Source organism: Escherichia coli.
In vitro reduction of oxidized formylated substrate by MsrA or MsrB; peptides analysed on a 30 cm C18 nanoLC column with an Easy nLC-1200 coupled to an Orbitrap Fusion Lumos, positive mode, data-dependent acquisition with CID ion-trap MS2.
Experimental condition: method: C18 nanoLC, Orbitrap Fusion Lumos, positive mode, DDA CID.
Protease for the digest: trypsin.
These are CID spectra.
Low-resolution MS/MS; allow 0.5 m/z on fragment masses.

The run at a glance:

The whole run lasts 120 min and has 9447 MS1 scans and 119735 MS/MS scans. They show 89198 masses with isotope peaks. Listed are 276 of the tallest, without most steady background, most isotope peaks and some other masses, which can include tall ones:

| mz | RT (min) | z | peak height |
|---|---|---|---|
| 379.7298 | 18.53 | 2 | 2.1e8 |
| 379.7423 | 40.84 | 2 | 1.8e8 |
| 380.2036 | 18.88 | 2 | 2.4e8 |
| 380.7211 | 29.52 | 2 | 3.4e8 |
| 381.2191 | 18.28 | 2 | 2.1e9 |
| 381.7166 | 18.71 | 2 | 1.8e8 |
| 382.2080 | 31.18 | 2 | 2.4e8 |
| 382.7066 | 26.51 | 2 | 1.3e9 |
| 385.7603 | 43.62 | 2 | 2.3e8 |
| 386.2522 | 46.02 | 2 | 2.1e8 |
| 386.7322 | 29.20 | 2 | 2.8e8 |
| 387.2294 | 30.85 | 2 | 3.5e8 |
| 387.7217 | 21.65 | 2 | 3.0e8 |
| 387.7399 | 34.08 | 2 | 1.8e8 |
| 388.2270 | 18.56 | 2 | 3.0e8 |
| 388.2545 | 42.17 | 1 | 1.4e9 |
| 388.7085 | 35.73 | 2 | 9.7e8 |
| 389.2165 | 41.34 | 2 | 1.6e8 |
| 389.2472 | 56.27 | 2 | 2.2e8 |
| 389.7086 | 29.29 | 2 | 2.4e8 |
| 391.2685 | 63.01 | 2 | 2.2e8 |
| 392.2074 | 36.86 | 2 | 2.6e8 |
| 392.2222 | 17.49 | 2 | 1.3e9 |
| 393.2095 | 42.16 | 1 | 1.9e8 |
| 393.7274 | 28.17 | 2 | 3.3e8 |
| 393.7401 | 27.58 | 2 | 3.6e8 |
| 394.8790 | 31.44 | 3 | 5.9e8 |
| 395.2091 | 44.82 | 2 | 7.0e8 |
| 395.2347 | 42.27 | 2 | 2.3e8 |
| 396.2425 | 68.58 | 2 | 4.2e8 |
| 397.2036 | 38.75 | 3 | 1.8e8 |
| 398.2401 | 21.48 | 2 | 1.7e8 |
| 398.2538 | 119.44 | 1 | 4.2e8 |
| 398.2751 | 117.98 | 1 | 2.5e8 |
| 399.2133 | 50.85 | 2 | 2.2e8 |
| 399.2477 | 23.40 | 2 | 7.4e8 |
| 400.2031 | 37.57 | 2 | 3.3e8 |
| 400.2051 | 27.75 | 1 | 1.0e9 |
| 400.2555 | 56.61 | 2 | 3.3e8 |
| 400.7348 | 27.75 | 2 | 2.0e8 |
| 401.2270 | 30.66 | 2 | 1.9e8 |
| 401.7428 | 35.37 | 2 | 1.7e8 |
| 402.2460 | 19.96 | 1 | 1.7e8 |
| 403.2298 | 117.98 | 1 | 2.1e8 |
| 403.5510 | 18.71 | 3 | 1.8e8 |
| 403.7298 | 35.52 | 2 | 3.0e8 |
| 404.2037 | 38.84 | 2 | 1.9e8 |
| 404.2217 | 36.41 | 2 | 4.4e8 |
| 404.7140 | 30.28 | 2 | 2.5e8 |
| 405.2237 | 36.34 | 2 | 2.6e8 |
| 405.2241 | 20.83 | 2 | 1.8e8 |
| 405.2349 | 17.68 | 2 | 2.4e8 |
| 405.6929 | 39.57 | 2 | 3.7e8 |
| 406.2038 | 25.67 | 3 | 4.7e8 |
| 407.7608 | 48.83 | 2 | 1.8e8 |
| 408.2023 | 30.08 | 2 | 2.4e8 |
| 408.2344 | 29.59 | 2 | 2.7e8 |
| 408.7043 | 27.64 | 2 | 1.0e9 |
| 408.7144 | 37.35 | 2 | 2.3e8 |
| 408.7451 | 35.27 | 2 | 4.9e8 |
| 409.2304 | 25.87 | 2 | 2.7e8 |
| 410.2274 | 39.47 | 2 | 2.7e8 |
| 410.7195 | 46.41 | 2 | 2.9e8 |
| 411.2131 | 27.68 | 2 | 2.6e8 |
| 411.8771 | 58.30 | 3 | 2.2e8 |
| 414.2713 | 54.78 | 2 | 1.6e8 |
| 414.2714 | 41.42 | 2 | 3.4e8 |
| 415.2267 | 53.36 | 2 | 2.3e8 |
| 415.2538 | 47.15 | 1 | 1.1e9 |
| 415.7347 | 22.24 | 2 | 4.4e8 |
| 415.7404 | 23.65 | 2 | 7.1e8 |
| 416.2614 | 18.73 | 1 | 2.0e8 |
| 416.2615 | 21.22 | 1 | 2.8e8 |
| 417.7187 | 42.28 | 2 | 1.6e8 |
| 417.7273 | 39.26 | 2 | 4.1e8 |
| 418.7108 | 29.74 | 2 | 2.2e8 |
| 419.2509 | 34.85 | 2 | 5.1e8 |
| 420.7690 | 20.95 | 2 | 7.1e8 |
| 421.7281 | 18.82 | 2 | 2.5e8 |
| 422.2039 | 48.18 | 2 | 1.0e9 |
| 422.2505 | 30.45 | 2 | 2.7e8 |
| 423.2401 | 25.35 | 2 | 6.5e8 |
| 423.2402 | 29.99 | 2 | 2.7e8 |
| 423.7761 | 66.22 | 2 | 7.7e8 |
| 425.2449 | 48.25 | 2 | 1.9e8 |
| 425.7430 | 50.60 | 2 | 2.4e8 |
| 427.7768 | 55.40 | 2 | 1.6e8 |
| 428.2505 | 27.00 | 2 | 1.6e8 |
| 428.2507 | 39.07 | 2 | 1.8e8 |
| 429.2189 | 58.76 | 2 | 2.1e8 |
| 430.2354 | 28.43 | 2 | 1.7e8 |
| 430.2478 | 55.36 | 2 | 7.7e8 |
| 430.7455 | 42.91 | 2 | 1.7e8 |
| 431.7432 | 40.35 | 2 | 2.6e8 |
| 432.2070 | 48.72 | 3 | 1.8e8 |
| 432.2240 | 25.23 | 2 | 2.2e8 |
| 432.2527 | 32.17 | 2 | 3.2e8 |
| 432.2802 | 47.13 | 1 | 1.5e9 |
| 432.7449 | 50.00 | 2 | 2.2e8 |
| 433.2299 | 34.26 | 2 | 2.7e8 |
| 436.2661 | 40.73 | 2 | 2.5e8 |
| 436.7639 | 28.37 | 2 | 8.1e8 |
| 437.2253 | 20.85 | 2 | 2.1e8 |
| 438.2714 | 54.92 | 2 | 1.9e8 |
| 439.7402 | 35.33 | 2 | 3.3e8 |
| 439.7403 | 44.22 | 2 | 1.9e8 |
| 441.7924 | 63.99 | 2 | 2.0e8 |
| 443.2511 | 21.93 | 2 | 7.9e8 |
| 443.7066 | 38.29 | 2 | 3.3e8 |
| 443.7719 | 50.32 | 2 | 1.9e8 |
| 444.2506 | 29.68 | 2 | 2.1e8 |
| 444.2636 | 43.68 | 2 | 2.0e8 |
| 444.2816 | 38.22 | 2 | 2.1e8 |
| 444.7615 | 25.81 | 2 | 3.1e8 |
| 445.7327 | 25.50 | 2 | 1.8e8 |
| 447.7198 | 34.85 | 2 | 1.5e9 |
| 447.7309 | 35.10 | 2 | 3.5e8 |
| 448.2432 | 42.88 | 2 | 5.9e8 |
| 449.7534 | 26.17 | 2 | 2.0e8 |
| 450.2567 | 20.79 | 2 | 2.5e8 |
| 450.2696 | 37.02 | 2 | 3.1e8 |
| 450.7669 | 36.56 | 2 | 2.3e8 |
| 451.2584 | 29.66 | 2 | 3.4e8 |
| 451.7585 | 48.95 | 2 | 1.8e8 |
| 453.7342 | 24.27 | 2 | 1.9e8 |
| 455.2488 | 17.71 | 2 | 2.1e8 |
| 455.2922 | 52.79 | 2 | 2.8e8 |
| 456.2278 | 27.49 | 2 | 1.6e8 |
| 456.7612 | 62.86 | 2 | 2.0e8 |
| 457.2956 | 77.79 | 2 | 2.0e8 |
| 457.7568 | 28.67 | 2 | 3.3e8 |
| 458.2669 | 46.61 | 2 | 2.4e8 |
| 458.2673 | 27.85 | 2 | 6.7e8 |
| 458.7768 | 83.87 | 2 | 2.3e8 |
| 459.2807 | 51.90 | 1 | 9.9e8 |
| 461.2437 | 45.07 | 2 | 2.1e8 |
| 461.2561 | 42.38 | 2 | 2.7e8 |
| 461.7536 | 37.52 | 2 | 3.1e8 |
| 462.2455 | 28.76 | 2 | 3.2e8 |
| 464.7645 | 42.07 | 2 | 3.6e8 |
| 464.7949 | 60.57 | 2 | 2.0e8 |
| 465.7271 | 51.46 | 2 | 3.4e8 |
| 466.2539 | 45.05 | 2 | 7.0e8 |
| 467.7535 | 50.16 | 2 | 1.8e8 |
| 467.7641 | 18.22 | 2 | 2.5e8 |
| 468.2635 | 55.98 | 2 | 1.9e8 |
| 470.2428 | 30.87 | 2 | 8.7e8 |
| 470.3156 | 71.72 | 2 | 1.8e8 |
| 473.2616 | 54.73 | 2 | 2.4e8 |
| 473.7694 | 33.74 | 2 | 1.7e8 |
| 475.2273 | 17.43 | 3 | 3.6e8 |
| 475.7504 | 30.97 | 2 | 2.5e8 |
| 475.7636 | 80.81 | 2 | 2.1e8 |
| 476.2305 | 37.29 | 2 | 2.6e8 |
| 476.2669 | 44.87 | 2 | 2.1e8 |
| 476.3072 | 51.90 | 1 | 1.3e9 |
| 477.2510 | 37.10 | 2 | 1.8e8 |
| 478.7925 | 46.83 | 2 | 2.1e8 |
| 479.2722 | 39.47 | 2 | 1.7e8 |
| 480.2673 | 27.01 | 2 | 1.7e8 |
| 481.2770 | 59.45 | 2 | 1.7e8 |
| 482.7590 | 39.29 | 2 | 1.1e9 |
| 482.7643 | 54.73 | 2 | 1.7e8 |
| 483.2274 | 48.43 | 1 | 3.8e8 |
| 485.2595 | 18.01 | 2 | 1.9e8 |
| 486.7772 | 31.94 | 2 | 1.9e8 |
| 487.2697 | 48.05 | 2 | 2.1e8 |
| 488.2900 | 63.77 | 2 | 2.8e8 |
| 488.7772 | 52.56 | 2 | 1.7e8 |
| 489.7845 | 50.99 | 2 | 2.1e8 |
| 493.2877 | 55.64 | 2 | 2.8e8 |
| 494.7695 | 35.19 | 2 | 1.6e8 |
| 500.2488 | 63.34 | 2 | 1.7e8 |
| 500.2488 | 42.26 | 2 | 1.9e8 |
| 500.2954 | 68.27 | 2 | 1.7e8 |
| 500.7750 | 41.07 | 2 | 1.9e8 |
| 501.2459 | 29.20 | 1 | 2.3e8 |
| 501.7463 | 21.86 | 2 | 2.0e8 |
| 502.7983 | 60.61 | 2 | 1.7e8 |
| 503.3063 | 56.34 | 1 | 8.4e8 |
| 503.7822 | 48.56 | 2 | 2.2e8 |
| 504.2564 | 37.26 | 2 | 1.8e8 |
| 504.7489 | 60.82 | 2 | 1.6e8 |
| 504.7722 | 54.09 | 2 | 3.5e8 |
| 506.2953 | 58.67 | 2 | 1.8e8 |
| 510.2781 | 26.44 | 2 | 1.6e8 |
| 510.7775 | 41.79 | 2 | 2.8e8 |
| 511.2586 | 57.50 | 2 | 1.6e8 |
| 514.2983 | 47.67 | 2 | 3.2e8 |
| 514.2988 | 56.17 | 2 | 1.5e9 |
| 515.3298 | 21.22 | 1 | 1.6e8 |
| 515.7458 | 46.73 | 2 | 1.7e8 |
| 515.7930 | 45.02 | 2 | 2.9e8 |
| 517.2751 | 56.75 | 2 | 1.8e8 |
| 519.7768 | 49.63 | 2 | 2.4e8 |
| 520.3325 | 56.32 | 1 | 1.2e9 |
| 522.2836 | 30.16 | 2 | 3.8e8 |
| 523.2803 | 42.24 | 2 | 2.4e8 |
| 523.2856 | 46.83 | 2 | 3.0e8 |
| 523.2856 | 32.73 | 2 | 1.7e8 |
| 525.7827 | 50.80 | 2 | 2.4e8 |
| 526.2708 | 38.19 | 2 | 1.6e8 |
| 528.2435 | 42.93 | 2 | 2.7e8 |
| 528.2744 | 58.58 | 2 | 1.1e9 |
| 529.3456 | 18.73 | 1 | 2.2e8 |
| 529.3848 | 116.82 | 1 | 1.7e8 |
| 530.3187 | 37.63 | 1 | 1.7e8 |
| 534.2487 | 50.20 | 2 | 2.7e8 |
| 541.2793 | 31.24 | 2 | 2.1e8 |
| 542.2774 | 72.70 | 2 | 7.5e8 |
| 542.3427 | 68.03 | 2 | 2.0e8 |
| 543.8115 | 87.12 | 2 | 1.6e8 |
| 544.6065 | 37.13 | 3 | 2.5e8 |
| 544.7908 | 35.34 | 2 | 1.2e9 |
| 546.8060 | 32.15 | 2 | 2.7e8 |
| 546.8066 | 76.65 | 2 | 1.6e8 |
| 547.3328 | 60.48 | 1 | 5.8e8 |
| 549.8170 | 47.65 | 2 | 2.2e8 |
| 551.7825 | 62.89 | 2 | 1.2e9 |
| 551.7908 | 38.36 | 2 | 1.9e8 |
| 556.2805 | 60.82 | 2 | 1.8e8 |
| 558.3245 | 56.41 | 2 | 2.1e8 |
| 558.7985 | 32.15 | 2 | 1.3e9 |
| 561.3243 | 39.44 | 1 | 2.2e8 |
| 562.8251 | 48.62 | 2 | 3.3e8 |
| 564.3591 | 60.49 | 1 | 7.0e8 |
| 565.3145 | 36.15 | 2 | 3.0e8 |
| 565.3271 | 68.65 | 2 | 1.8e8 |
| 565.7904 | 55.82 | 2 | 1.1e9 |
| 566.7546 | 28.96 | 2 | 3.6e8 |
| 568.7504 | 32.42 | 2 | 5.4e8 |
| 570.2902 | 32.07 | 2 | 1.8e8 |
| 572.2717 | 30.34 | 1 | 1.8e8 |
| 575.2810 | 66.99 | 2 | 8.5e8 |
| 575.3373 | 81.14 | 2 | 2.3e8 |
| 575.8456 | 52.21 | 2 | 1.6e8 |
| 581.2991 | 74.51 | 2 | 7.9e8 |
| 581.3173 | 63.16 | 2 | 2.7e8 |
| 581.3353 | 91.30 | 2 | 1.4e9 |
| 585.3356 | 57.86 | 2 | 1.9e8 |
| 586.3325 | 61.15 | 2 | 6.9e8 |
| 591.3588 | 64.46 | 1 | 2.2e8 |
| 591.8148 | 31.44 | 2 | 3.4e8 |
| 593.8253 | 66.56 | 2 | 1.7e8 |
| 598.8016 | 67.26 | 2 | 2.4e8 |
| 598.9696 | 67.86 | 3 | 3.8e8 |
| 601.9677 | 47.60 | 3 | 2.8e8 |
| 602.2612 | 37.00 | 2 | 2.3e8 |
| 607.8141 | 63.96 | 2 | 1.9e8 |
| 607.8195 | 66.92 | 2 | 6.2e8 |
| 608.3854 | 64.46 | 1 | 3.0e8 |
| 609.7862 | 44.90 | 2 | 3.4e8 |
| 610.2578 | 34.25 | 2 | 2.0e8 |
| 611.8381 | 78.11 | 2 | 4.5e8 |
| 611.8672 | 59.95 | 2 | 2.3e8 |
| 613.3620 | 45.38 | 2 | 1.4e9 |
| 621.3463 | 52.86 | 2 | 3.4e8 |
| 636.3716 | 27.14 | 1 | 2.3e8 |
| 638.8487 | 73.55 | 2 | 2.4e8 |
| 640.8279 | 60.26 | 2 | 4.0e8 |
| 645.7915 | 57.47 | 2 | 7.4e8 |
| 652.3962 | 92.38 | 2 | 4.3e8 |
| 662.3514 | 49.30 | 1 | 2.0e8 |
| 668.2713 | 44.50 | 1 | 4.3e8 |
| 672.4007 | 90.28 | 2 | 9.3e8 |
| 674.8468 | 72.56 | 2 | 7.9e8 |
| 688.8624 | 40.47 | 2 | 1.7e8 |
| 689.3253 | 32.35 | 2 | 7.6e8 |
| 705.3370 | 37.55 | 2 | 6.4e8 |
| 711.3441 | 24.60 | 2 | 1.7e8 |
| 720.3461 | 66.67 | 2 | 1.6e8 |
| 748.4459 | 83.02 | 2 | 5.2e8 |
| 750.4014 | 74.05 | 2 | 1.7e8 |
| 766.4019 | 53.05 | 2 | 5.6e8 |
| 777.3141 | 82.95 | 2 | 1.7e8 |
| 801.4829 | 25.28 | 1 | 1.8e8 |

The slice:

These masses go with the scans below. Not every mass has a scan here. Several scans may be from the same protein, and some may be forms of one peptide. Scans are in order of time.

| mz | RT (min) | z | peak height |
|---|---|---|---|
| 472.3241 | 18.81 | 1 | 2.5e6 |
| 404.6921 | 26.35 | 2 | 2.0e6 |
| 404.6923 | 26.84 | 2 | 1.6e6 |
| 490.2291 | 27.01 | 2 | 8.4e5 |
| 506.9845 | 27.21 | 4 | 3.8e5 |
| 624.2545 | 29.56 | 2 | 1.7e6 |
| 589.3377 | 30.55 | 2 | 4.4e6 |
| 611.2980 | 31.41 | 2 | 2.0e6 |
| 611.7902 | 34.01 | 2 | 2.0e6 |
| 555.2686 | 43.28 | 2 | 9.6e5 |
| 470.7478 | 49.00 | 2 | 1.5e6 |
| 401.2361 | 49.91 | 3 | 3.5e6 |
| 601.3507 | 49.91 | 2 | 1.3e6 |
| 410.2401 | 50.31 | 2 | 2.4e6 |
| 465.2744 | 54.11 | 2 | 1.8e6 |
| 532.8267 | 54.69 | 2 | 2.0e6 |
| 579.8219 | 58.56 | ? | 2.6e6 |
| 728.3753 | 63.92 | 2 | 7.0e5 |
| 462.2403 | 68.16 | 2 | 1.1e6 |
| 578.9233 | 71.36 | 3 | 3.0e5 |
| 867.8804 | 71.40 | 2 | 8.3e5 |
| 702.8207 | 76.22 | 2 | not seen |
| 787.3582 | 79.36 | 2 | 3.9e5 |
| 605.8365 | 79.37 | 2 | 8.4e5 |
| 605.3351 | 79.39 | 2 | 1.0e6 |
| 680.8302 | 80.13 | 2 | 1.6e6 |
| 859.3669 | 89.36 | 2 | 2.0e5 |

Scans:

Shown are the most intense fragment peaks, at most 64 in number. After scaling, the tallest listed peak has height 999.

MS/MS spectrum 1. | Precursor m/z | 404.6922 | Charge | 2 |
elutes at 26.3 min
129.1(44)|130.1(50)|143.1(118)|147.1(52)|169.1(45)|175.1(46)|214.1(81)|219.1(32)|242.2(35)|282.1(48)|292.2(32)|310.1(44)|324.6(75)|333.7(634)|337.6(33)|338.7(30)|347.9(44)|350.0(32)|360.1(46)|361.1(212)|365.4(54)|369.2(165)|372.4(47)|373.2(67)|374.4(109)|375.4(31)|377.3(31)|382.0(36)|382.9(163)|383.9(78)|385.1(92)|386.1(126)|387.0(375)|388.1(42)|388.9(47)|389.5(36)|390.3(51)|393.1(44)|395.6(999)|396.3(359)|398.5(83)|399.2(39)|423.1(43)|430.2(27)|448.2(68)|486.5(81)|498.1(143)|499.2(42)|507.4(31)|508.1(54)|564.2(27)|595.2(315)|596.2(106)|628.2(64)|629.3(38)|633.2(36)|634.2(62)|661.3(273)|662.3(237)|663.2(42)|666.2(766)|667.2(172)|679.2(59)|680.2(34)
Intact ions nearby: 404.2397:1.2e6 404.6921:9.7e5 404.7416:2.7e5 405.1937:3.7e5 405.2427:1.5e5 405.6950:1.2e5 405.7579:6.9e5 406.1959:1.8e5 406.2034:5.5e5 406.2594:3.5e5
Putative peptide: AAASM[+15.9949]WR
Confidence: 0.99
From: Putative aminohydrolase SsnA (ssnA, Q46812)
Annotated peaks: b2 143.1, y1 175.1, b3 214.1, y5^2 333.7, y2 361.1, y6^2 369.2, p-H2O^2 395.6, b5-H2O 430.2, b5 448.2, y3 508.1, y4 595.2, y4 13C 596.2, b6 634.2, y5 666.2, y5 13C 667.2

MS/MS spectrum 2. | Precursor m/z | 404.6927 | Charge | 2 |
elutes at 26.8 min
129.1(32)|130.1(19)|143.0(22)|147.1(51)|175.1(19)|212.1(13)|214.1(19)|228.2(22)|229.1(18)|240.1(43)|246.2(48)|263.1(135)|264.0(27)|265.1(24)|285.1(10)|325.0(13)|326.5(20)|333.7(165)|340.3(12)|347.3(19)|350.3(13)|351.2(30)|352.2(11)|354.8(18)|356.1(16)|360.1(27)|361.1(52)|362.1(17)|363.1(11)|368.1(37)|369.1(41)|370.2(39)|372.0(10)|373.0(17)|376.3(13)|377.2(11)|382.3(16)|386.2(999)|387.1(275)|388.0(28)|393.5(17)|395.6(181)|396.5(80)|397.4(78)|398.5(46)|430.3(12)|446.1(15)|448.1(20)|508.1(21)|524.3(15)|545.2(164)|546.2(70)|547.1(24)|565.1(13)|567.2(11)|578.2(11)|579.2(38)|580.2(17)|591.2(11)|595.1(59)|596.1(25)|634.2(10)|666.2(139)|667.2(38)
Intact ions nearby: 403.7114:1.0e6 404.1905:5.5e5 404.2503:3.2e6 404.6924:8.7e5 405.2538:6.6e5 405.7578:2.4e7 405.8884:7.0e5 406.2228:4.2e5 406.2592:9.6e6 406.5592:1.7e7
Same precursor as scan 1 and at about the same time. Recurring here: that scan's b2, b5, y2, y3, y4, y5, y5^2 and y6^2.
Putative peptide: AAASM[+15.9949]WR
Confidence: 0.99
From: Putative aminohydrolase SsnA (ssnA, Q46812)
Annotated peaks: b2 143.0, y5^2 333.7, y2 361.1, y2 13C 362.1, y6^2 369.1, p-H2O^2 395.6, b5 448.1, y3 508.1, y4 595.1, y4 13C 596.1, y5 666.2, y5 13C 667.2

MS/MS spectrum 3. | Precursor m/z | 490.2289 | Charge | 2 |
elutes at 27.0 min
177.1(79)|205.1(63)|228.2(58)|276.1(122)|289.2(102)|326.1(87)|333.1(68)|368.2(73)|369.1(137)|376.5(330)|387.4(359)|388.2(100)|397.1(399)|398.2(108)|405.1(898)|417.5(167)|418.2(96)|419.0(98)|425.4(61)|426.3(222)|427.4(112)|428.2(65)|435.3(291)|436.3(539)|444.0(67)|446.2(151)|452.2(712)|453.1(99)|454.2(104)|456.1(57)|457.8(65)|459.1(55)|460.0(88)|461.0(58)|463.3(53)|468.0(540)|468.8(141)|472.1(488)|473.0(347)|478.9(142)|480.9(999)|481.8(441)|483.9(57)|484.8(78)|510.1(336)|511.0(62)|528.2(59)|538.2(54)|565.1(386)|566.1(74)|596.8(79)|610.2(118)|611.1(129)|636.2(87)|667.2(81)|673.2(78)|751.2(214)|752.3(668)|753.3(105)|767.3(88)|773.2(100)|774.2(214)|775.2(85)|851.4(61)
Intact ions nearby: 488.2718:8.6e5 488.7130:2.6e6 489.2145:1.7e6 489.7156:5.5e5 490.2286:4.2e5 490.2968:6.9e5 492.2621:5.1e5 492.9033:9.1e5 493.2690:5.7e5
Putative peptide: EVDAIM[+31.9898]NR
Confidence: 0.90
From: Transcription termination/antitermination protein NusG (nusG, P0AFG1)
Annotated peaks: y2 289.2, b3-H2O 326.1, y6^2 376.5, b4-H2O 397.1, b4-H2O 13C 398.2, y3 452.2, y3 13C 453.1, p-H2O^2 480.9, b5-H2O 510.1, b5-H2O 13C 511.0, b5 528.2, y4 565.1, y4 13C 566.1, y5 636.2, b6-H2O 673.2, y6 751.2

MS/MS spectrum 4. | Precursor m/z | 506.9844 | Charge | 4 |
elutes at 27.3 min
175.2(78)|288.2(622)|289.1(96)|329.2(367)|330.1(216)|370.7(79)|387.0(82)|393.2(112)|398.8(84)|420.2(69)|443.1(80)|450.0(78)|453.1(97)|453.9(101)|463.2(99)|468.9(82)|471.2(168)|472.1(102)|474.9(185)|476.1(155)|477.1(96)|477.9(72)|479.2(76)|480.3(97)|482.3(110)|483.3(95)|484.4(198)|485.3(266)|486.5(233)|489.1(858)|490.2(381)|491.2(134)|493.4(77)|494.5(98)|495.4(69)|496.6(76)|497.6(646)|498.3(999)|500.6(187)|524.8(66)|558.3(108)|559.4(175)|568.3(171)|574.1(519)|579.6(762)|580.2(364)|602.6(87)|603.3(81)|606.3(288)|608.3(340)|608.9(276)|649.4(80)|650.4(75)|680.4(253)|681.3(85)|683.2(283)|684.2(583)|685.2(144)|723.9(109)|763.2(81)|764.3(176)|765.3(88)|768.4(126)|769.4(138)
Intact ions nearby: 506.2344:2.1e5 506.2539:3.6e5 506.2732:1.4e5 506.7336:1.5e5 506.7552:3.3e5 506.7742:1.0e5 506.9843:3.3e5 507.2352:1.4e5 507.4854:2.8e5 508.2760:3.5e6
Putative peptide: SNM[+15.9949]NNHVGYNHHLSDIR isolated at M+1
Confidence: 0.95
From: Putative aminohydrolase SsnA (ssnA, Q46812)
Annotated peaks: y1 175.2, y2 288.2, y6^2 370.7, b4 463.2, y8^2 496.6, b10^2 574.1, b15^3 579.6, y5 603.3, y10^2 606.3, y15^3 608.3

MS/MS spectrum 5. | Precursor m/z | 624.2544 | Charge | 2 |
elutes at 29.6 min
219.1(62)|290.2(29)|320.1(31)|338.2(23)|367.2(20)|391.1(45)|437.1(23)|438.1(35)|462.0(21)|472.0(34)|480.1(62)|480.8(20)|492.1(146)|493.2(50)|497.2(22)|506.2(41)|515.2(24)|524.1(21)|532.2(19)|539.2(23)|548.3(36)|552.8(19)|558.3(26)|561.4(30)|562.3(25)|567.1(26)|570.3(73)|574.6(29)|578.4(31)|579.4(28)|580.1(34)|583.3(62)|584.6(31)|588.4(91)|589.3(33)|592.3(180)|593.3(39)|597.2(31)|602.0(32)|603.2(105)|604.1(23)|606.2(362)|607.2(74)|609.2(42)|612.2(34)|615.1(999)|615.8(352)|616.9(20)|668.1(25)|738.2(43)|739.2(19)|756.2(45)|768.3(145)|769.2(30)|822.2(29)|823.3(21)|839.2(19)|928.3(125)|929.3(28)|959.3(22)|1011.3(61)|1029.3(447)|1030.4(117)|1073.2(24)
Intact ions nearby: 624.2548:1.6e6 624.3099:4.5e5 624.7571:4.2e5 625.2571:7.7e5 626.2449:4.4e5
Putative peptide: AM[+15.9949]TC[+57.0215]FETTDR
Confidence: 0.99
From: Putative aminohydrolase SsnA (ssnA, Q46812)
Annotated peaks: b2 219.1, y2 290.2, b3 320.1, y3 391.1, b4-H2O 462.0, b4 480.1, y4 492.1, y4 13C 493.2, y8^2 515.2, y9^2 588.4, y5-H2O 603.2, b5-H2O 609.2, p-H2O^2 615.1, b6-H2O 738.2, b6 756.2, y6 768.3, y6 13C 769.2, b7-H2O 839.2, y7 928.3, y7 13C 929.3, y8-H2O 1011.3, y8 1029.3, y8 13C 1030.4, b9 1073.2

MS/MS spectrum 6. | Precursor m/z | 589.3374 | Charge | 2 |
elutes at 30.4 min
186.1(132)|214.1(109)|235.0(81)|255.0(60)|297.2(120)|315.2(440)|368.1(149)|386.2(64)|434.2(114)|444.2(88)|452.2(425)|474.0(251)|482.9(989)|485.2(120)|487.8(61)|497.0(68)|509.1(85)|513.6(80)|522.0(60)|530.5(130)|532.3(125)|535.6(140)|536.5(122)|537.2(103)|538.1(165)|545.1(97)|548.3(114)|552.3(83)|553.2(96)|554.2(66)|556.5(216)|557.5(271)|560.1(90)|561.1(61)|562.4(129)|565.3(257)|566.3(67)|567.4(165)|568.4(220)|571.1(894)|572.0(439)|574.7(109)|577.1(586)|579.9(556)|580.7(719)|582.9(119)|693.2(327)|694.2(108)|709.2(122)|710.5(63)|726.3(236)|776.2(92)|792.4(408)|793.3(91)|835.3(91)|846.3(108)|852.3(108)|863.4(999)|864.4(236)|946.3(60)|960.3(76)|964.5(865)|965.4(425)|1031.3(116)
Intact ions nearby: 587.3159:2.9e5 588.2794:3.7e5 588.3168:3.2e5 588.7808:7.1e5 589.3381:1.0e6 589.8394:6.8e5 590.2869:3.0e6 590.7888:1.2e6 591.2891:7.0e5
Putative peptide: NVTAVQLHPAK
Confidence: 0.99
From: Putative aminohydrolase SsnA (ssnA, Q46812)
Annotated peaks: a2 186.1, b2 214.1, y3-H2O or b3-H2O 297.2, y3 or b3 315.2, b4-H2O 368.1, b4 386.2, y4-H2O 434.2, y4 452.2, y9^2 482.9, b5 485.2, y10^2 532.3, y5 565.3, y5 13C 566.3, p-H2O^2 579.9, y6 693.2, y6 13C 694.2, b7-NH3 709.2, b7 726.3, y7 792.4, y7 13C 793.3, b8-NH3 846.3, y8 863.4, y8 13C 864.4, b9 960.3, y9 964.5, y9 13C 965.4

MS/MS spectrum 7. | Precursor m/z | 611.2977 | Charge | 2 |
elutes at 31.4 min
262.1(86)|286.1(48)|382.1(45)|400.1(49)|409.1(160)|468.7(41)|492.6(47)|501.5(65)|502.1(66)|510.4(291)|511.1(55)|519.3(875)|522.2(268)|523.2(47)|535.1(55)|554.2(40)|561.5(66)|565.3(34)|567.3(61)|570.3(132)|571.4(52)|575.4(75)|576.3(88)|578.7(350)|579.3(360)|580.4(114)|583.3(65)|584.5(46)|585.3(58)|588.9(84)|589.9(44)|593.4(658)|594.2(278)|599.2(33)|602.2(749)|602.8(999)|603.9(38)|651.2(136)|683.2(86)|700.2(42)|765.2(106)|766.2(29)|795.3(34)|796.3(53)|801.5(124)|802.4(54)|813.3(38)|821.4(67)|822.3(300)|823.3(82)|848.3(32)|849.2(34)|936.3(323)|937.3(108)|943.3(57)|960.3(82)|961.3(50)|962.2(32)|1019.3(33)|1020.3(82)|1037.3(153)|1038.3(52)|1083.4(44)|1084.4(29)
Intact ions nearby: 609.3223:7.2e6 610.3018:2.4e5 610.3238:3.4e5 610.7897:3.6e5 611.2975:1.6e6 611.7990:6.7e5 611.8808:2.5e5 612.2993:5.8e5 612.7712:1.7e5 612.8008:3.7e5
Putative peptide: ALTNGNELM[+15.9949]SR
Confidence: 0.99
From: Putative aminohydrolase SsnA (ssnA, Q46812)
Annotated peaks: y2 262.1, b3 286.1, b4-H2O 382.1, b4 400.1, y3 409.1, y8^2 468.7, y9^2 519.3, y4 522.2, y4 13C 523.2, b6-NH3 554.2, y10^2 576.3, p-H2O^2 602.2, y5 651.2, b7-NH3 683.2, b7 700.2, y6 765.2, y6 13C 766.2, b8-H2O 795.3, b8-NH3 796.3, b8 813.3, y7 822.3, y7 13C 823.3, y8 936.3, y8 13C 937.3, b9-NH3 943.3, b9 960.3, b9 13C 961.3, y9-NH3 1020.3, y9 1037.3, y9 13C 1038.3

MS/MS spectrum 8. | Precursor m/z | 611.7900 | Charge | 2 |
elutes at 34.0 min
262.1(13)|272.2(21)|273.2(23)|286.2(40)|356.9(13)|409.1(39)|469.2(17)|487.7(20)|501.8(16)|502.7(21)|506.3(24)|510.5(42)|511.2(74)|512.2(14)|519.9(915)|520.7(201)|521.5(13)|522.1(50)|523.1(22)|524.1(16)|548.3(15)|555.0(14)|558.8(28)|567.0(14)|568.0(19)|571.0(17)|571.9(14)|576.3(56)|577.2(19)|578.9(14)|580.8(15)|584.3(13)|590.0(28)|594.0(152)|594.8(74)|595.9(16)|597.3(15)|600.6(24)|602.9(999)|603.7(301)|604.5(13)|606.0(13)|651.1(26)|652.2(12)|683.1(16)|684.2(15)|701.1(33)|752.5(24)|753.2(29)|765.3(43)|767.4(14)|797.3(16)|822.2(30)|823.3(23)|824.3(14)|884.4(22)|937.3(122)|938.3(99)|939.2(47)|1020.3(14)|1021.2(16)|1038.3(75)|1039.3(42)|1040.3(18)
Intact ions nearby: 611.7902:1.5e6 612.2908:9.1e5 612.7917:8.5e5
Relative to scan 7, the neutral mass is about 0.98 Da heavier. Shared peaks include that scan's b3, y3, y4, y5, y6, y7 and y10^2.
Putative peptide: ALTN[+0.9840]GNELM[+15.9949]SR
Confidence: 0.95
From: Putative aminohydrolase SsnA (ssnA, Q46812)
Annotated peaks: b3 286.2, y3 409.1, y9^2 519.9, y4 522.1, y4 13C 523.1, y10^2 576.3, p-H2O^2 602.9, y5 651.1, y5 13C 652.2, b7 701.1, y6 765.3, y7 822.2, y8 937.3, y9 1038.3, y9 13C 1039.3

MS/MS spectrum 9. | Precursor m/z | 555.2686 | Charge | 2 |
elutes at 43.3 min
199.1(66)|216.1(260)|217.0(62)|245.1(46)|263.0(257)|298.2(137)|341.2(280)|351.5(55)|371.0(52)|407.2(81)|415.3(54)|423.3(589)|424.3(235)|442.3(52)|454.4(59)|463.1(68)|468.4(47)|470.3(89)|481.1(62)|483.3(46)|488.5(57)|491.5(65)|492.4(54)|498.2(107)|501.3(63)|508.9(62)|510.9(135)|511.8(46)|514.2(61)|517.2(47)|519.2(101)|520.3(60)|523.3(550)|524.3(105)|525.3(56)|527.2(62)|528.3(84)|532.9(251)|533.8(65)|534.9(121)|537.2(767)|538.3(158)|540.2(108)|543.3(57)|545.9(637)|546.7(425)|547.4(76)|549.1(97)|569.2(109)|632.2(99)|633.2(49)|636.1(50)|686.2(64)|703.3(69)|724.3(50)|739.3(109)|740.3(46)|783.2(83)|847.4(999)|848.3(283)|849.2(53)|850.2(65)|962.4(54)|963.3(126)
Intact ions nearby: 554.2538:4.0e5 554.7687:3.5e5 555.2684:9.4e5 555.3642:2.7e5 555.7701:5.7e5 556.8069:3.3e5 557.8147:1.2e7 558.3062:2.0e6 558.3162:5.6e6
Putative peptide: M[+15.9949]DPNTQFLK
Confidence: 0.99
From: Sugar phosphatase YidA (yidA, P0A8Y5)
Annotated peaks: b2-H2O 245.1, b2 263.0, y3 407.2, p-H2O^2 545.9, y5 636.1, b6-NH3 686.2, b6 703.3, y7 847.4, y7 13C 848.3, b7 850.2, y8 962.4, b8 963.3

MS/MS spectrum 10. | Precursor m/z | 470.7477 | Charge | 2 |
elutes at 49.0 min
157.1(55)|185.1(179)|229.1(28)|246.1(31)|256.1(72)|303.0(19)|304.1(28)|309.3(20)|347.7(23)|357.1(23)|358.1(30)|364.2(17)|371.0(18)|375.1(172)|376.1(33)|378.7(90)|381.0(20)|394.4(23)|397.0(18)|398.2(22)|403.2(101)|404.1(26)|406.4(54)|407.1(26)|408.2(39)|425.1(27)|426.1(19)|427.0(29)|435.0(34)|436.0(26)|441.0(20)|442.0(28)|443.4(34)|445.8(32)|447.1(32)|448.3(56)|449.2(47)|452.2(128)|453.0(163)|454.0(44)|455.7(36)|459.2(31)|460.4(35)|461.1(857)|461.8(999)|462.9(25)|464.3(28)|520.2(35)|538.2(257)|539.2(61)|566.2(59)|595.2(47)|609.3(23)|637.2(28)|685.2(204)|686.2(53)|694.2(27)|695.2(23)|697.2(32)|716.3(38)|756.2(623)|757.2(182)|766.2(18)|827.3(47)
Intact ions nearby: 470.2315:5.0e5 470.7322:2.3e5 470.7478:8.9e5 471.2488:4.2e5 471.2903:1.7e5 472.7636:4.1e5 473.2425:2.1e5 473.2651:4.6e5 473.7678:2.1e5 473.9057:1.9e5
Putative peptide: LAAFYAER
Confidence: 0.99
From: 2,4-dienoyl-CoA reductase [(2E)-enoyl-CoA-producing] (fadH, P42593)
Annotated peaks: b2 185.1, b3 256.1, y2 304.1, y3-H2O 357.1, y3-NH3 358.1, y3 375.1, y3 13C 376.1, y6^2 378.7, b4 403.2, b4 13C 404.1, p-H2O^2 461.8, y4-H2O 520.2, y4 538.2, y4 13C 539.2, b5 566.2, a6 609.3, b6 637.2, y5 685.2, y5 13C 686.2, y6 756.2, y6 13C 757.2, b7 766.2, y7 827.3

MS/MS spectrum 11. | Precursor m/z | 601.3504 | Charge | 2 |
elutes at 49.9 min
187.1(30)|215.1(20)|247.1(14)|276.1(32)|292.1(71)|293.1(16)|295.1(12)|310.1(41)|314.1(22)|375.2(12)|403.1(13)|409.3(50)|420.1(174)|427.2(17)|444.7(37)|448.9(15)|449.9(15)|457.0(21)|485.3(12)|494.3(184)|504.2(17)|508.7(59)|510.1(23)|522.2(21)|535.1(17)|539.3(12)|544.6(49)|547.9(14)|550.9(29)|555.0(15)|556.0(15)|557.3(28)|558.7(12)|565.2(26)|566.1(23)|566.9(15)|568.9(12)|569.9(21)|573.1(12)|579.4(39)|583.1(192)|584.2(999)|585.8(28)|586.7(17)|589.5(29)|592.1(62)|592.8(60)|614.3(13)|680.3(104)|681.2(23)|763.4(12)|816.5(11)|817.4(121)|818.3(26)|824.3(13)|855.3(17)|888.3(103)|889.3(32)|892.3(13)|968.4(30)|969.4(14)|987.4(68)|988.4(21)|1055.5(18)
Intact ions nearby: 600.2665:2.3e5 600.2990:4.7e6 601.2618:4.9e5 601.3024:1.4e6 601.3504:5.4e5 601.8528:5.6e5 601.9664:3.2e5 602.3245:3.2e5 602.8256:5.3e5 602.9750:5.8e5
Putative peptide: TLVAHGLYLSK
Confidence: 0.99
From: Putative aminohydrolase SsnA (ssnA, Q46812)
Annotated peaks: a2 187.1, b2 215.1, b3 314.1, y7^2 409.3, y8^2 444.7, y9^2 494.3, y4 510.1, b5 522.2, y10^2 550.9, y6 680.3, y6 13C 681.2, y7 817.4, y7 13C 818.3, y8 888.3, y8 13C 889.3, b9 968.4, y9 987.4, y9 13C 988.4

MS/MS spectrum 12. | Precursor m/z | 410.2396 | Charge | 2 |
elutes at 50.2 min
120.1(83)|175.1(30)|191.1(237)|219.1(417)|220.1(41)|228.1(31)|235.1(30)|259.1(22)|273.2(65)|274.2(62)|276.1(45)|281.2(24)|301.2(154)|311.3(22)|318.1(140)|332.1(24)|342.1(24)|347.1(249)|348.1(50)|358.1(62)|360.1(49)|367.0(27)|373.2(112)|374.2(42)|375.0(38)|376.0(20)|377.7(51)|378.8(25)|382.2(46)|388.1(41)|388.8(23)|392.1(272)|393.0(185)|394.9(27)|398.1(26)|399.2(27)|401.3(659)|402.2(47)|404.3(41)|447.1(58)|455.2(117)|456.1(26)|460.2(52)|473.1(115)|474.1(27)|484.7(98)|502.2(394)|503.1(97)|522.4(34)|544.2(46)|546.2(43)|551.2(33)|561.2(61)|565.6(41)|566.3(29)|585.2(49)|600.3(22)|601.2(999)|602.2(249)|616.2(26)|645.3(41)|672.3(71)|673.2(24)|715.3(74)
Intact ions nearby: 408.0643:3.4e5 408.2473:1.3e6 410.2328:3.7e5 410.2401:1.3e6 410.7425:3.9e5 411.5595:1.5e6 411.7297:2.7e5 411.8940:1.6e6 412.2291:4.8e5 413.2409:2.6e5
Putative peptide: FAVEVVR
Confidence: 0.99
From: 2,4-dienoyl-CoA reductase [(2E)-enoyl-CoA-producing] (fadH, P42593)
Annotated peaks: y1 175.1, a2 191.1, b2 219.1, y5^2 301.2, b3 318.1, y3 373.2, p-H2O^2 401.3, b4 447.1, y4 502.2, y4 13C 503.1, b5 546.2, y5 601.2, y5 13C 602.2, b6 645.3, y6 672.3, y6 13C 673.2

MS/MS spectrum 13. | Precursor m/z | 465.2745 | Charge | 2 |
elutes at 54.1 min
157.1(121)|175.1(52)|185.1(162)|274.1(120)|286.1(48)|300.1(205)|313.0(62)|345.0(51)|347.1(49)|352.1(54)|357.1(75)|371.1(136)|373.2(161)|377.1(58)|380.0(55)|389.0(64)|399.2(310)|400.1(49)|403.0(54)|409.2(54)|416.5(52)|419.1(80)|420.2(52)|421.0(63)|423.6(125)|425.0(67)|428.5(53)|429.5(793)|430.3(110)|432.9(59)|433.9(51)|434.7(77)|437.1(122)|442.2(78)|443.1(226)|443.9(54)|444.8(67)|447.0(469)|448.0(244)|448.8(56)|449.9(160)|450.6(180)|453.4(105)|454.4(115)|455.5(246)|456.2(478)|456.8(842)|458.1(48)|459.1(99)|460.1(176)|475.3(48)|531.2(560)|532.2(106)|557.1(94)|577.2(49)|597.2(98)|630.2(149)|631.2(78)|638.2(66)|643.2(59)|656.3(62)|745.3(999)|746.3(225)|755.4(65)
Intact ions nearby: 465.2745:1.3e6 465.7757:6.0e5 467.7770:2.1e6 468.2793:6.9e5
Putative peptide: AIDVASVVR
Confidence: 0.99
From: Uncharacterized protein YaiW (yaiW, P77562)
Annotated peaks: a2 or y1-H2O 157.1, y1 175.1, b2 185.1, y2 274.1, b3 300.1, a4 371.1, y3 373.2, b4 399.2, b4 13C 400.1, p-H2O^2 456.2, y4 460.1, y5 531.2, y5 13C 532.2, b6 557.1, y6 630.2, y6 13C 631.2, b7-H2O 638.2, b7 656.3, y7 745.3, y7 13C 746.3, b8 755.4

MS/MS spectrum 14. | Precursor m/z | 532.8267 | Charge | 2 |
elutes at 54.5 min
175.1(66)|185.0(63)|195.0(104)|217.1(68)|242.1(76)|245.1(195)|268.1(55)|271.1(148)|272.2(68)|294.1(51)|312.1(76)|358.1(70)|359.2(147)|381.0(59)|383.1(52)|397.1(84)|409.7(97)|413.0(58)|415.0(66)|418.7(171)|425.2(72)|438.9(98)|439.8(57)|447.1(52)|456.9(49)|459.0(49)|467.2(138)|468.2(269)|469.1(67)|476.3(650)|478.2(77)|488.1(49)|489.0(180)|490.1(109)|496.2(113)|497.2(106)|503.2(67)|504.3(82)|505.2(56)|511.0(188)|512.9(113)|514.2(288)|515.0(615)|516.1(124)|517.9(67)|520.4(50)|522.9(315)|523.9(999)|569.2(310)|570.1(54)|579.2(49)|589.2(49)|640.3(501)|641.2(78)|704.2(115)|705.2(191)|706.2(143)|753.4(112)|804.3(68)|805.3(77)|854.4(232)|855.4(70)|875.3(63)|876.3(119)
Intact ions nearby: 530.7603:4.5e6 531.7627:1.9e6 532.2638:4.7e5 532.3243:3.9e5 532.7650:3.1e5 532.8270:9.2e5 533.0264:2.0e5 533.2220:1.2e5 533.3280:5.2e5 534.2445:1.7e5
Putative peptide: IPTIATPVPR
Confidence: 0.99
From: 2,4-dienoyl-CoA reductase [(2E)-enoyl-CoA-producing] (fadH, P42593)
Annotated peaks: y1 175.1, b3-H2O 294.1, b3 312.1, a4 397.1, y8-H2O^2 418.7, b4 425.2, y4 468.2, y4 13C 469.1, y9^2 476.3, b5-H2O 478.2, b5 496.2, p-H2O^2 523.9, y5 569.2, y5 13C 570.1, b6-H2O 579.2, y6 640.3, y6 13C 641.2, y7 753.4, y8 854.4, y8 13C 855.4

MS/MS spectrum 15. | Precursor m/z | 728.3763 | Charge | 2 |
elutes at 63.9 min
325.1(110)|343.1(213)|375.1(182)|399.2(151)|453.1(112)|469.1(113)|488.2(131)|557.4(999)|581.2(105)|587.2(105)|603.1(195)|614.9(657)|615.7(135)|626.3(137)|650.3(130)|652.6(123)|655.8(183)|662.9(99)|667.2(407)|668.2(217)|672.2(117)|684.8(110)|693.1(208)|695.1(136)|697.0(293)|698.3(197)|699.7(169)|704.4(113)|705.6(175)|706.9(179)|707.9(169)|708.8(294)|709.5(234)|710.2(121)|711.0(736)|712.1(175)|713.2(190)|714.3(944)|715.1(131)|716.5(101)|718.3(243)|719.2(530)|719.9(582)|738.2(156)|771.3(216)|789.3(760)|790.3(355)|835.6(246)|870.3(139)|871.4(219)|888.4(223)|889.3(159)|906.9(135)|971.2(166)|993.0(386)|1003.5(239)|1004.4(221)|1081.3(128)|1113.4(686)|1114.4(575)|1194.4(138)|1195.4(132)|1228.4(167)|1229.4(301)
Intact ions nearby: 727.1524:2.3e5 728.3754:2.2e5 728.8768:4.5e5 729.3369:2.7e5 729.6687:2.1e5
Putative peptide: INDPQVADDILSR
Confidence: 0.99
From: 2,4-dienoyl-CoA reductase [(2E)-enoyl-CoA-producing] (fadH, P42593)
Annotated peaks: b3-H2O 325.1, b3 343.1, y3 375.1, y4 488.2, y10^2 557.4, y5 603.1, y11^2 614.9, b6-NH3 650.3, b6 667.2, b6 13C 668.2, y6 718.3, p-H2O^2 719.2, b7 738.2, y7-H2O 771.3, y7 789.3, y7 13C 790.3, y8-NH3 871.4, y8 888.4, y8 13C 889.3, b10 1081.3, y10 1113.4, y10 13C 1114.4, b11 1194.4, y11 1228.4

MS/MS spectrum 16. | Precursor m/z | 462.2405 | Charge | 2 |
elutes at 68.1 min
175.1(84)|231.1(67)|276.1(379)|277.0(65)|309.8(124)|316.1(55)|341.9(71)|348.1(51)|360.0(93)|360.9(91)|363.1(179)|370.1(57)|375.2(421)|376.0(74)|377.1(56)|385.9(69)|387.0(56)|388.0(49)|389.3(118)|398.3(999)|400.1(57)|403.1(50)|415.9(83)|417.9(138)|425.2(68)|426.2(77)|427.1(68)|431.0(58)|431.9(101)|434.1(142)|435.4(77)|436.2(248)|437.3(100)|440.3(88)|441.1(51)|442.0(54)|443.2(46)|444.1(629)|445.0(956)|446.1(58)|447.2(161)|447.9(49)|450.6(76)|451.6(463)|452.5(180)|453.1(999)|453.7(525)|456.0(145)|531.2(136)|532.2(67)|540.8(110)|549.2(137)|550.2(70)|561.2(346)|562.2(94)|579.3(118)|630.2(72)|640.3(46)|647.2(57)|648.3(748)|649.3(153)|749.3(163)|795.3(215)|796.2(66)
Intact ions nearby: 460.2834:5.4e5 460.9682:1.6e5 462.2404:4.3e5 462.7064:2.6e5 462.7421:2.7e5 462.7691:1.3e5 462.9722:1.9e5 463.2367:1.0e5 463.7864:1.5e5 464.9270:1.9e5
Putative peptide: GAFSWVTR
Confidence: 0.99
From: 2,4-dienoyl-CoA reductase [(2E)-enoyl-CoA-producing] (fadH, P42593)
Annotated peaks: y1 175.1, y2 or b3 276.1, b4 363.1, y3 375.2, y3 13C 376.0, y6-H2O^2 389.3, y6^2 398.3, p-H2O^2 453.1, b5-H2O 531.2, b5 549.2, y4 561.2, y4 13C 562.2, y5 648.3, y5 13C 649.3, b7 749.3, y6 795.3, y6 13C 796.2

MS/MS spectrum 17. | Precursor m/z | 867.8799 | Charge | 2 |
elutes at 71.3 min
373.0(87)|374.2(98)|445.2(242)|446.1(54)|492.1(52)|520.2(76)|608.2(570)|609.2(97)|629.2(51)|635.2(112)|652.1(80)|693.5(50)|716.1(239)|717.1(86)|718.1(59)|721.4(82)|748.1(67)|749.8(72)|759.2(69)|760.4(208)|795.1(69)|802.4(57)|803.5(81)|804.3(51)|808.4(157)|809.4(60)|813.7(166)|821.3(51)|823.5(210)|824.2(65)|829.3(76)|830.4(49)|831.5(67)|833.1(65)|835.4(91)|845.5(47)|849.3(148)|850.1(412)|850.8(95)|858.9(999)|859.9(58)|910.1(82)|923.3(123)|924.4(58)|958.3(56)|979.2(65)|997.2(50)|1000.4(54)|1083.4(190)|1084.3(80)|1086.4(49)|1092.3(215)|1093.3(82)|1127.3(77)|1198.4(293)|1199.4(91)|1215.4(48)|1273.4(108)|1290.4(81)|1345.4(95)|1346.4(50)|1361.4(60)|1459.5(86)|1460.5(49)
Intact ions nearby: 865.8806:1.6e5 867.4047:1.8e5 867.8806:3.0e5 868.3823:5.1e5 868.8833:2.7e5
Putative peptide: QFNFDC[+57.0215]DSIYAQAR
Confidence: 0.99
From: Putative aminohydrolase SsnA (ssnA, Q46812)
Annotated peaks: b3-NH3 373.0, y3 374.2, y4 445.2, y4 13C 446.1, b4-NH3 520.2, y5 608.2, y5 13C 609.2, b5-NH3 635.2, b5 652.1, y6 721.4, b6-NH3 795.1, y7 808.4, y7 13C 809.4, p-H2O^2 858.9, b7-NH3 910.1, y8 923.3, y8 13C 924.4, b8-NH3 997.2, y9 1083.4, y9 13C 1084.3, b9 1127.3, y10 1198.4, y10 13C 1199.4, b10-NH3 1273.4, b10 1290.4, y11 1345.4, y11 13C 1346.4, b11 1361.4, y12 1459.5, y12 13C 1460.5

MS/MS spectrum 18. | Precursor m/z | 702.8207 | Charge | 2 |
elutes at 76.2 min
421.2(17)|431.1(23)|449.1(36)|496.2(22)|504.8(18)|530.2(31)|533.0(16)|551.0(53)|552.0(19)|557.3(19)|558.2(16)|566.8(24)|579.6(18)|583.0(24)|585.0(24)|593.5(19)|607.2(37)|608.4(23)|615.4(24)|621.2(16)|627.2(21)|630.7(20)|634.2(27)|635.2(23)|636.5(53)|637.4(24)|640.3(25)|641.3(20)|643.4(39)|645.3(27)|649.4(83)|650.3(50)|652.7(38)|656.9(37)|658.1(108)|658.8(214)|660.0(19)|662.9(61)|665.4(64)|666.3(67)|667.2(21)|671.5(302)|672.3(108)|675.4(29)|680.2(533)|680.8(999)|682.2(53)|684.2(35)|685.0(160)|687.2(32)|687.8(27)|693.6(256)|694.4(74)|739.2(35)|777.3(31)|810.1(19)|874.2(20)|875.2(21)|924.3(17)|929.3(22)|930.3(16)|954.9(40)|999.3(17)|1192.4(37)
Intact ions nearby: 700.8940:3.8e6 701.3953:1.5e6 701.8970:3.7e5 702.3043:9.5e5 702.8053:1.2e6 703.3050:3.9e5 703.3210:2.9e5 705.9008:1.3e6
Putative peptide: FADFNAGWYASR
Confidence: 0.90
From: Uncharacterized protein YaiW (yaiW, P77562)
Annotated peaks: y4 496.2, b6-NH3 649.4, b6 666.3, b6 13C 667.2, y5 682.2, p-H2O^2 693.6, y6 739.2

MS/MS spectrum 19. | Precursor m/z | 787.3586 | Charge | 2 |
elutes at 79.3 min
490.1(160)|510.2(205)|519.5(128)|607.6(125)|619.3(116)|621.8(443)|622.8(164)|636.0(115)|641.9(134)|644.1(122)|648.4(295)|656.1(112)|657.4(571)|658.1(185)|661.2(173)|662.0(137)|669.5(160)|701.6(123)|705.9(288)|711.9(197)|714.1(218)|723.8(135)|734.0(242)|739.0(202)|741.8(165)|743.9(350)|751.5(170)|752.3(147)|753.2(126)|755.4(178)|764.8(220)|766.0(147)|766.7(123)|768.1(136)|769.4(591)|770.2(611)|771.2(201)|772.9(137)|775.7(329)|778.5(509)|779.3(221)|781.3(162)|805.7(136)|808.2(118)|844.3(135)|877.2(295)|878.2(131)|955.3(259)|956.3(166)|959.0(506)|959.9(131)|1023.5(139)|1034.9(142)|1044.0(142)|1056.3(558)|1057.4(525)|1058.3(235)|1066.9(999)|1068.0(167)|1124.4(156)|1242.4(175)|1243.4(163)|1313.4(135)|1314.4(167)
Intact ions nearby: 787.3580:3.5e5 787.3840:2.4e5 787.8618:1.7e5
Putative peptide: FIAWTFM[+15.9949]NDEQR
Confidence: 0.99
From: Ribosomal RNA large subunit methyltransferase F (rlmF, P75782)
Annotated peaks: b5 619.3, y9^2 621.8, y10^2 657.4, y5 661.2, p-H2O^2 778.5, y6 808.2, y7 955.3, y7 13C 956.3, y8 1056.3, b9-H2O 1124.4, y9 1242.4, y9 13C 1243.4, y10 1313.4

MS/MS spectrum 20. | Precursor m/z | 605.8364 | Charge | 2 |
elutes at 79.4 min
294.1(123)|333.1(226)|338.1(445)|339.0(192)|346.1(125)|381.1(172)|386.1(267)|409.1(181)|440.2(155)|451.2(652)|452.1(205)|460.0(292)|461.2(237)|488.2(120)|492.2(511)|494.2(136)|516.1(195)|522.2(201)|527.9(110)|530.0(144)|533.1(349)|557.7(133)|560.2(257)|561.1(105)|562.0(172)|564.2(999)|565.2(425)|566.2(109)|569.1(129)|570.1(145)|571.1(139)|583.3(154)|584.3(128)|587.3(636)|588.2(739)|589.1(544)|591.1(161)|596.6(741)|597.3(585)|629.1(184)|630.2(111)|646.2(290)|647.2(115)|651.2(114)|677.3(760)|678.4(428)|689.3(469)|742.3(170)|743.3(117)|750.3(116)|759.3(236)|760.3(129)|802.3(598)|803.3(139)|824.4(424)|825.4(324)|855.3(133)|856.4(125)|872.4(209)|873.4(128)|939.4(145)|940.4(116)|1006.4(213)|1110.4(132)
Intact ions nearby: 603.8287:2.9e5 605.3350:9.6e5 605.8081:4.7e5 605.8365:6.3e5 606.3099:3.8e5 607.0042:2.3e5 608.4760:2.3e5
Putative peptide: VGNDFIIIYR isolated at M+1
Confidence: 0.99
From: 2,4-dienoyl-CoA reductase [(2E)-enoyl-CoA-producing] (fadH, P42593)
Annotated peaks: y2 338.1, b4 386.1, y3 451.2, y3 13C 452.1, b5-NH3 516.1, b5 533.1, y4 564.2, y4 13C 565.2, p-H2O^2 596.6, b6-NH3 629.1, b6 646.2, b6 13C 647.2, y5 677.3, y5 13C 678.4, b7-NH3 742.3, b7 759.3, b7 13C 760.3, y6 824.4, b8-NH3 855.3, b8 872.4, b8 13C 873.4, y7 939.4, y9 1110.4

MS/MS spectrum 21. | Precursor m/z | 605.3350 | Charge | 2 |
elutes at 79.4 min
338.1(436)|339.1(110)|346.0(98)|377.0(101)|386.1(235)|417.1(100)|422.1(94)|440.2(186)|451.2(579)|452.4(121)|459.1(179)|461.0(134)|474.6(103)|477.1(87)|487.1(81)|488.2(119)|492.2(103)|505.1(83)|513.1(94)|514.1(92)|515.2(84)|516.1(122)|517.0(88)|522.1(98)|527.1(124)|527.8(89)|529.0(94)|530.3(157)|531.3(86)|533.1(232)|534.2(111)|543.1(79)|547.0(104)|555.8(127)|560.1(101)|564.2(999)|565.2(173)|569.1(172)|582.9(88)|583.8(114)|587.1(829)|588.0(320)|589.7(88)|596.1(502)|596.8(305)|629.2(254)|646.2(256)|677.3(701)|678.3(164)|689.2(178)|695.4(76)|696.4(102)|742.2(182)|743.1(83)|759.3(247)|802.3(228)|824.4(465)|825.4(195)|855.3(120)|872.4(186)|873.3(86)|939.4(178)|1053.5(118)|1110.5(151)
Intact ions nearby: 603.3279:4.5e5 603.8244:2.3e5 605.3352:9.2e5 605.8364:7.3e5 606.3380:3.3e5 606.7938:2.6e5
Putative peptide: VGNDFIIIYR
Confidence: 0.99
From: 2,4-dienoyl-CoA reductase [(2E)-enoyl-CoA-producing] (fadH, P42593)
Annotated peaks: y2 338.1, b4 386.1, y3 451.2, y3 13C 452.4, b5-NH3 516.1, b5 533.1, b5 13C 534.2, y9^2 555.8, y4 564.2, y4 13C 565.2, p-H2O^2 596.1, b6-NH3 629.2, b6 646.2, y5 677.3, y5 13C 678.3, b7-NH3 742.2, b7-NH3 13C 743.1, b7 759.3, y6 824.4, y6 13C 825.4, b8 872.4, b8 13C 873.3, y7 939.4, y8 1053.5, y9 1110.5

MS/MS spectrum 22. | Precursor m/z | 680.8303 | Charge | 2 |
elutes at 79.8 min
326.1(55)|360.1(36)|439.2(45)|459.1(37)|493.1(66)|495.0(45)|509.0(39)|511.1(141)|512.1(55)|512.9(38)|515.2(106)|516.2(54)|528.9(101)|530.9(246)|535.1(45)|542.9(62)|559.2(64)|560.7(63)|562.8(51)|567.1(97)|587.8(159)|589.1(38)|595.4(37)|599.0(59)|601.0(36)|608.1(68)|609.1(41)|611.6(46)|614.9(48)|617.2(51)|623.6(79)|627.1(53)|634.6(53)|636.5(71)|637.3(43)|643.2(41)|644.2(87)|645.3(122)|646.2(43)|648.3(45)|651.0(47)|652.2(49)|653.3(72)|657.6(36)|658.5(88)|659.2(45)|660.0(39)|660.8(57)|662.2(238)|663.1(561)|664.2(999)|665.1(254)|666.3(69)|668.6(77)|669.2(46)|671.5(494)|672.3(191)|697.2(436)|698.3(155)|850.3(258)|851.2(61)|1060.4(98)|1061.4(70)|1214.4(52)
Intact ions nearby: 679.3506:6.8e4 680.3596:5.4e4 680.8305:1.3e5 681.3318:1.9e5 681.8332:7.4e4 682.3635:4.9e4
Putative peptide: DAGGPLWPDSFAK
Confidence: 0.99
From: Putative aminohydrolase SsnA (ssnA, Q46812)
Annotated peaks: b6-H2O 493.1, b6 511.1, b6 13C 512.1, y9^2 530.9, y10^2 559.2, y5 567.1, y11^2 587.8, y6 664.2, y6 13C 665.1, a7 669.2, p-H2O^2 671.5, b7 697.2, b7 13C 698.3, y7 850.3, y7 13C 851.2, y9 1060.4, y9 13C 1061.4, b12 1214.4

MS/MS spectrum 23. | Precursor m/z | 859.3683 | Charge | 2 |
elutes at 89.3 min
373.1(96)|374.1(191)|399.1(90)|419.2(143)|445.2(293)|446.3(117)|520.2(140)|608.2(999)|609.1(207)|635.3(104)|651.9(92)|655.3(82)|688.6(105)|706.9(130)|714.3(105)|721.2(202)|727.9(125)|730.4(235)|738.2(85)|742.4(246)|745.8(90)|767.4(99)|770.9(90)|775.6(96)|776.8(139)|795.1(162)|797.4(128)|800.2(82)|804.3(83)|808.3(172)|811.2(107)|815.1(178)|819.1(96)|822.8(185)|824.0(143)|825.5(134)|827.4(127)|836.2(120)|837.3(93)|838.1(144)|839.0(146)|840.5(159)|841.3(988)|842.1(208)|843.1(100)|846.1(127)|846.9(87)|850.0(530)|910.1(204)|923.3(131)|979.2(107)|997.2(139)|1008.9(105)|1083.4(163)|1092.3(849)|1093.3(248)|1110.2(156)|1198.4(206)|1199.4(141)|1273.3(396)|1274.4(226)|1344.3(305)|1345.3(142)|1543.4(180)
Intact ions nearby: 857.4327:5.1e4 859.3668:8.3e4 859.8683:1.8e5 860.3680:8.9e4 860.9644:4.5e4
Compared with scan 17, this peptide measures about 17.02 Da lighter. Recurring here: scan 17's y3, y4, y5, y6, y7, y8, y9 and y10. Shifted by that mass: scan 17's b9 to 1110.2, b10 to 1273.3, b11 to 1344.3.
Putative peptide: [-17.0265]-QFNFDC[+57.0215]DSIYAQAR
Confidence: 0.99
From: Putative aminohydrolase SsnA (ssnA, Q46812)
Annotated peaks: b3 373.1, y3 374.1, y4 445.2, y4 13C 446.3, b4 520.2, y5 608.2, y5 13C 609.1, y6 721.2, y12^2 730.4, b6 795.1, y7 808.3, p-H2O^2 850.0, b7 910.1, y8 923.3, b8-H2O 979.2, b8 997.2, y9 1083.4, b9-H2O 1092.3, b9-H2O 13C 1093.3, b9 1110.2, y10 1198.4, y10 13C 1199.4, b10 1273.3, b10 13C 1274.4, b11 1344.3, b11 13C 1345.3, b13 1543.4

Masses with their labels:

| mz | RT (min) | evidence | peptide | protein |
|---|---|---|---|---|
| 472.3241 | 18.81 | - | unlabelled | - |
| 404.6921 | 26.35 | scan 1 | AAASM[+15.9949]WR | ssnA |
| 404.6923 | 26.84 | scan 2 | AAASM[+15.9949]WR | ssnA |
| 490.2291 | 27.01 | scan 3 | EVDAIM[+31.9898]NR | nusG |
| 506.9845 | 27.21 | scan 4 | SNM[+15.9949]NNHVGYNHHLSDIR isolated at M+1 | ssnA |
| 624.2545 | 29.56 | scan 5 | AM[+15.9949]TC[+57.0215]FETTDR | ssnA |
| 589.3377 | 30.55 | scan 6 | NVTAVQLHPAK | ssnA |
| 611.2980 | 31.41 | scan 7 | ALTNGNELM[+15.9949]SR | ssnA |
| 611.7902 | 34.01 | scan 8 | ALTN[+0.9840]GNELM[+15.9949]SR | ssnA |
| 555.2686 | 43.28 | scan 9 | M[+15.9949]DPNTQFLK | yidA |
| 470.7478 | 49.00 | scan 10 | LAAFYAER | fadH |
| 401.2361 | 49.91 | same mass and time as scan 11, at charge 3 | TLVAHGLYLSK | ssnA |
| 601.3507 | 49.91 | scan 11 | TLVAHGLYLSK | ssnA |
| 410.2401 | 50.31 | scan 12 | FAVEVVR | fadH |
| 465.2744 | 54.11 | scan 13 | AIDVASVVR | yaiW |
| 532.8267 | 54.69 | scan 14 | IPTIATPVPR | fadH |
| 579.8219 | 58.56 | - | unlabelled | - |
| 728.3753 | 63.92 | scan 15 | INDPQVADDILSR | fadH |
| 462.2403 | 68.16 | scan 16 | GAFSWVTR | fadH |
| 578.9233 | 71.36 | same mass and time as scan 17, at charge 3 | QFNFDC[+57.0215]DSIYAQAR | ssnA |
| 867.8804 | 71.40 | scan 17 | QFNFDC[+57.0215]DSIYAQAR | ssnA |
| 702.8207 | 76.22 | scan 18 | FADFNAGWYASR | yaiW |
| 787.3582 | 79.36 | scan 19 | FIAWTFM[+15.9949]NDEQR | rlmF |
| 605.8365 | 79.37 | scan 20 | VGNDFIIIYR isolated at M+1 | fadH |
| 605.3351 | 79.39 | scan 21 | VGNDFIIIYR | fadH |
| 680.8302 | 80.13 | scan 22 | DAGGPLWPDSFAK | ssnA |
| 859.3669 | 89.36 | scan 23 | [-17.0265]-QFNFDC[+57.0215]DSIYAQAR | ssnA |

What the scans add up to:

- Scans 1, 2, 4, 5, 6, 7, 8, 11, 17, 22 and 23: 8 peptides of Putative aminohydrolase SsnA (ssnA, Q46812). These scans cover residues 6-16, 150-159, 260-270, 289-305, 331-354, 415-428 and 430-436 of its 442 residues.
- Scans 10, 12, 14, 15, 16, 20 and 21: 6 peptides of 2,4-dienoyl-CoA reductase [(2E)-enoyl-CoA-producing] (fadH, P42593). These scans cover residues 40-47, 194-200, 206-215, 257-274 and 290-302 of its 672 residues.
- Scans 13 and 18: 2 peptides of Uncharacterized protein YaiW (yaiW, P77562). These scans cover residues 35-43 and 231-242 of its 364 residues.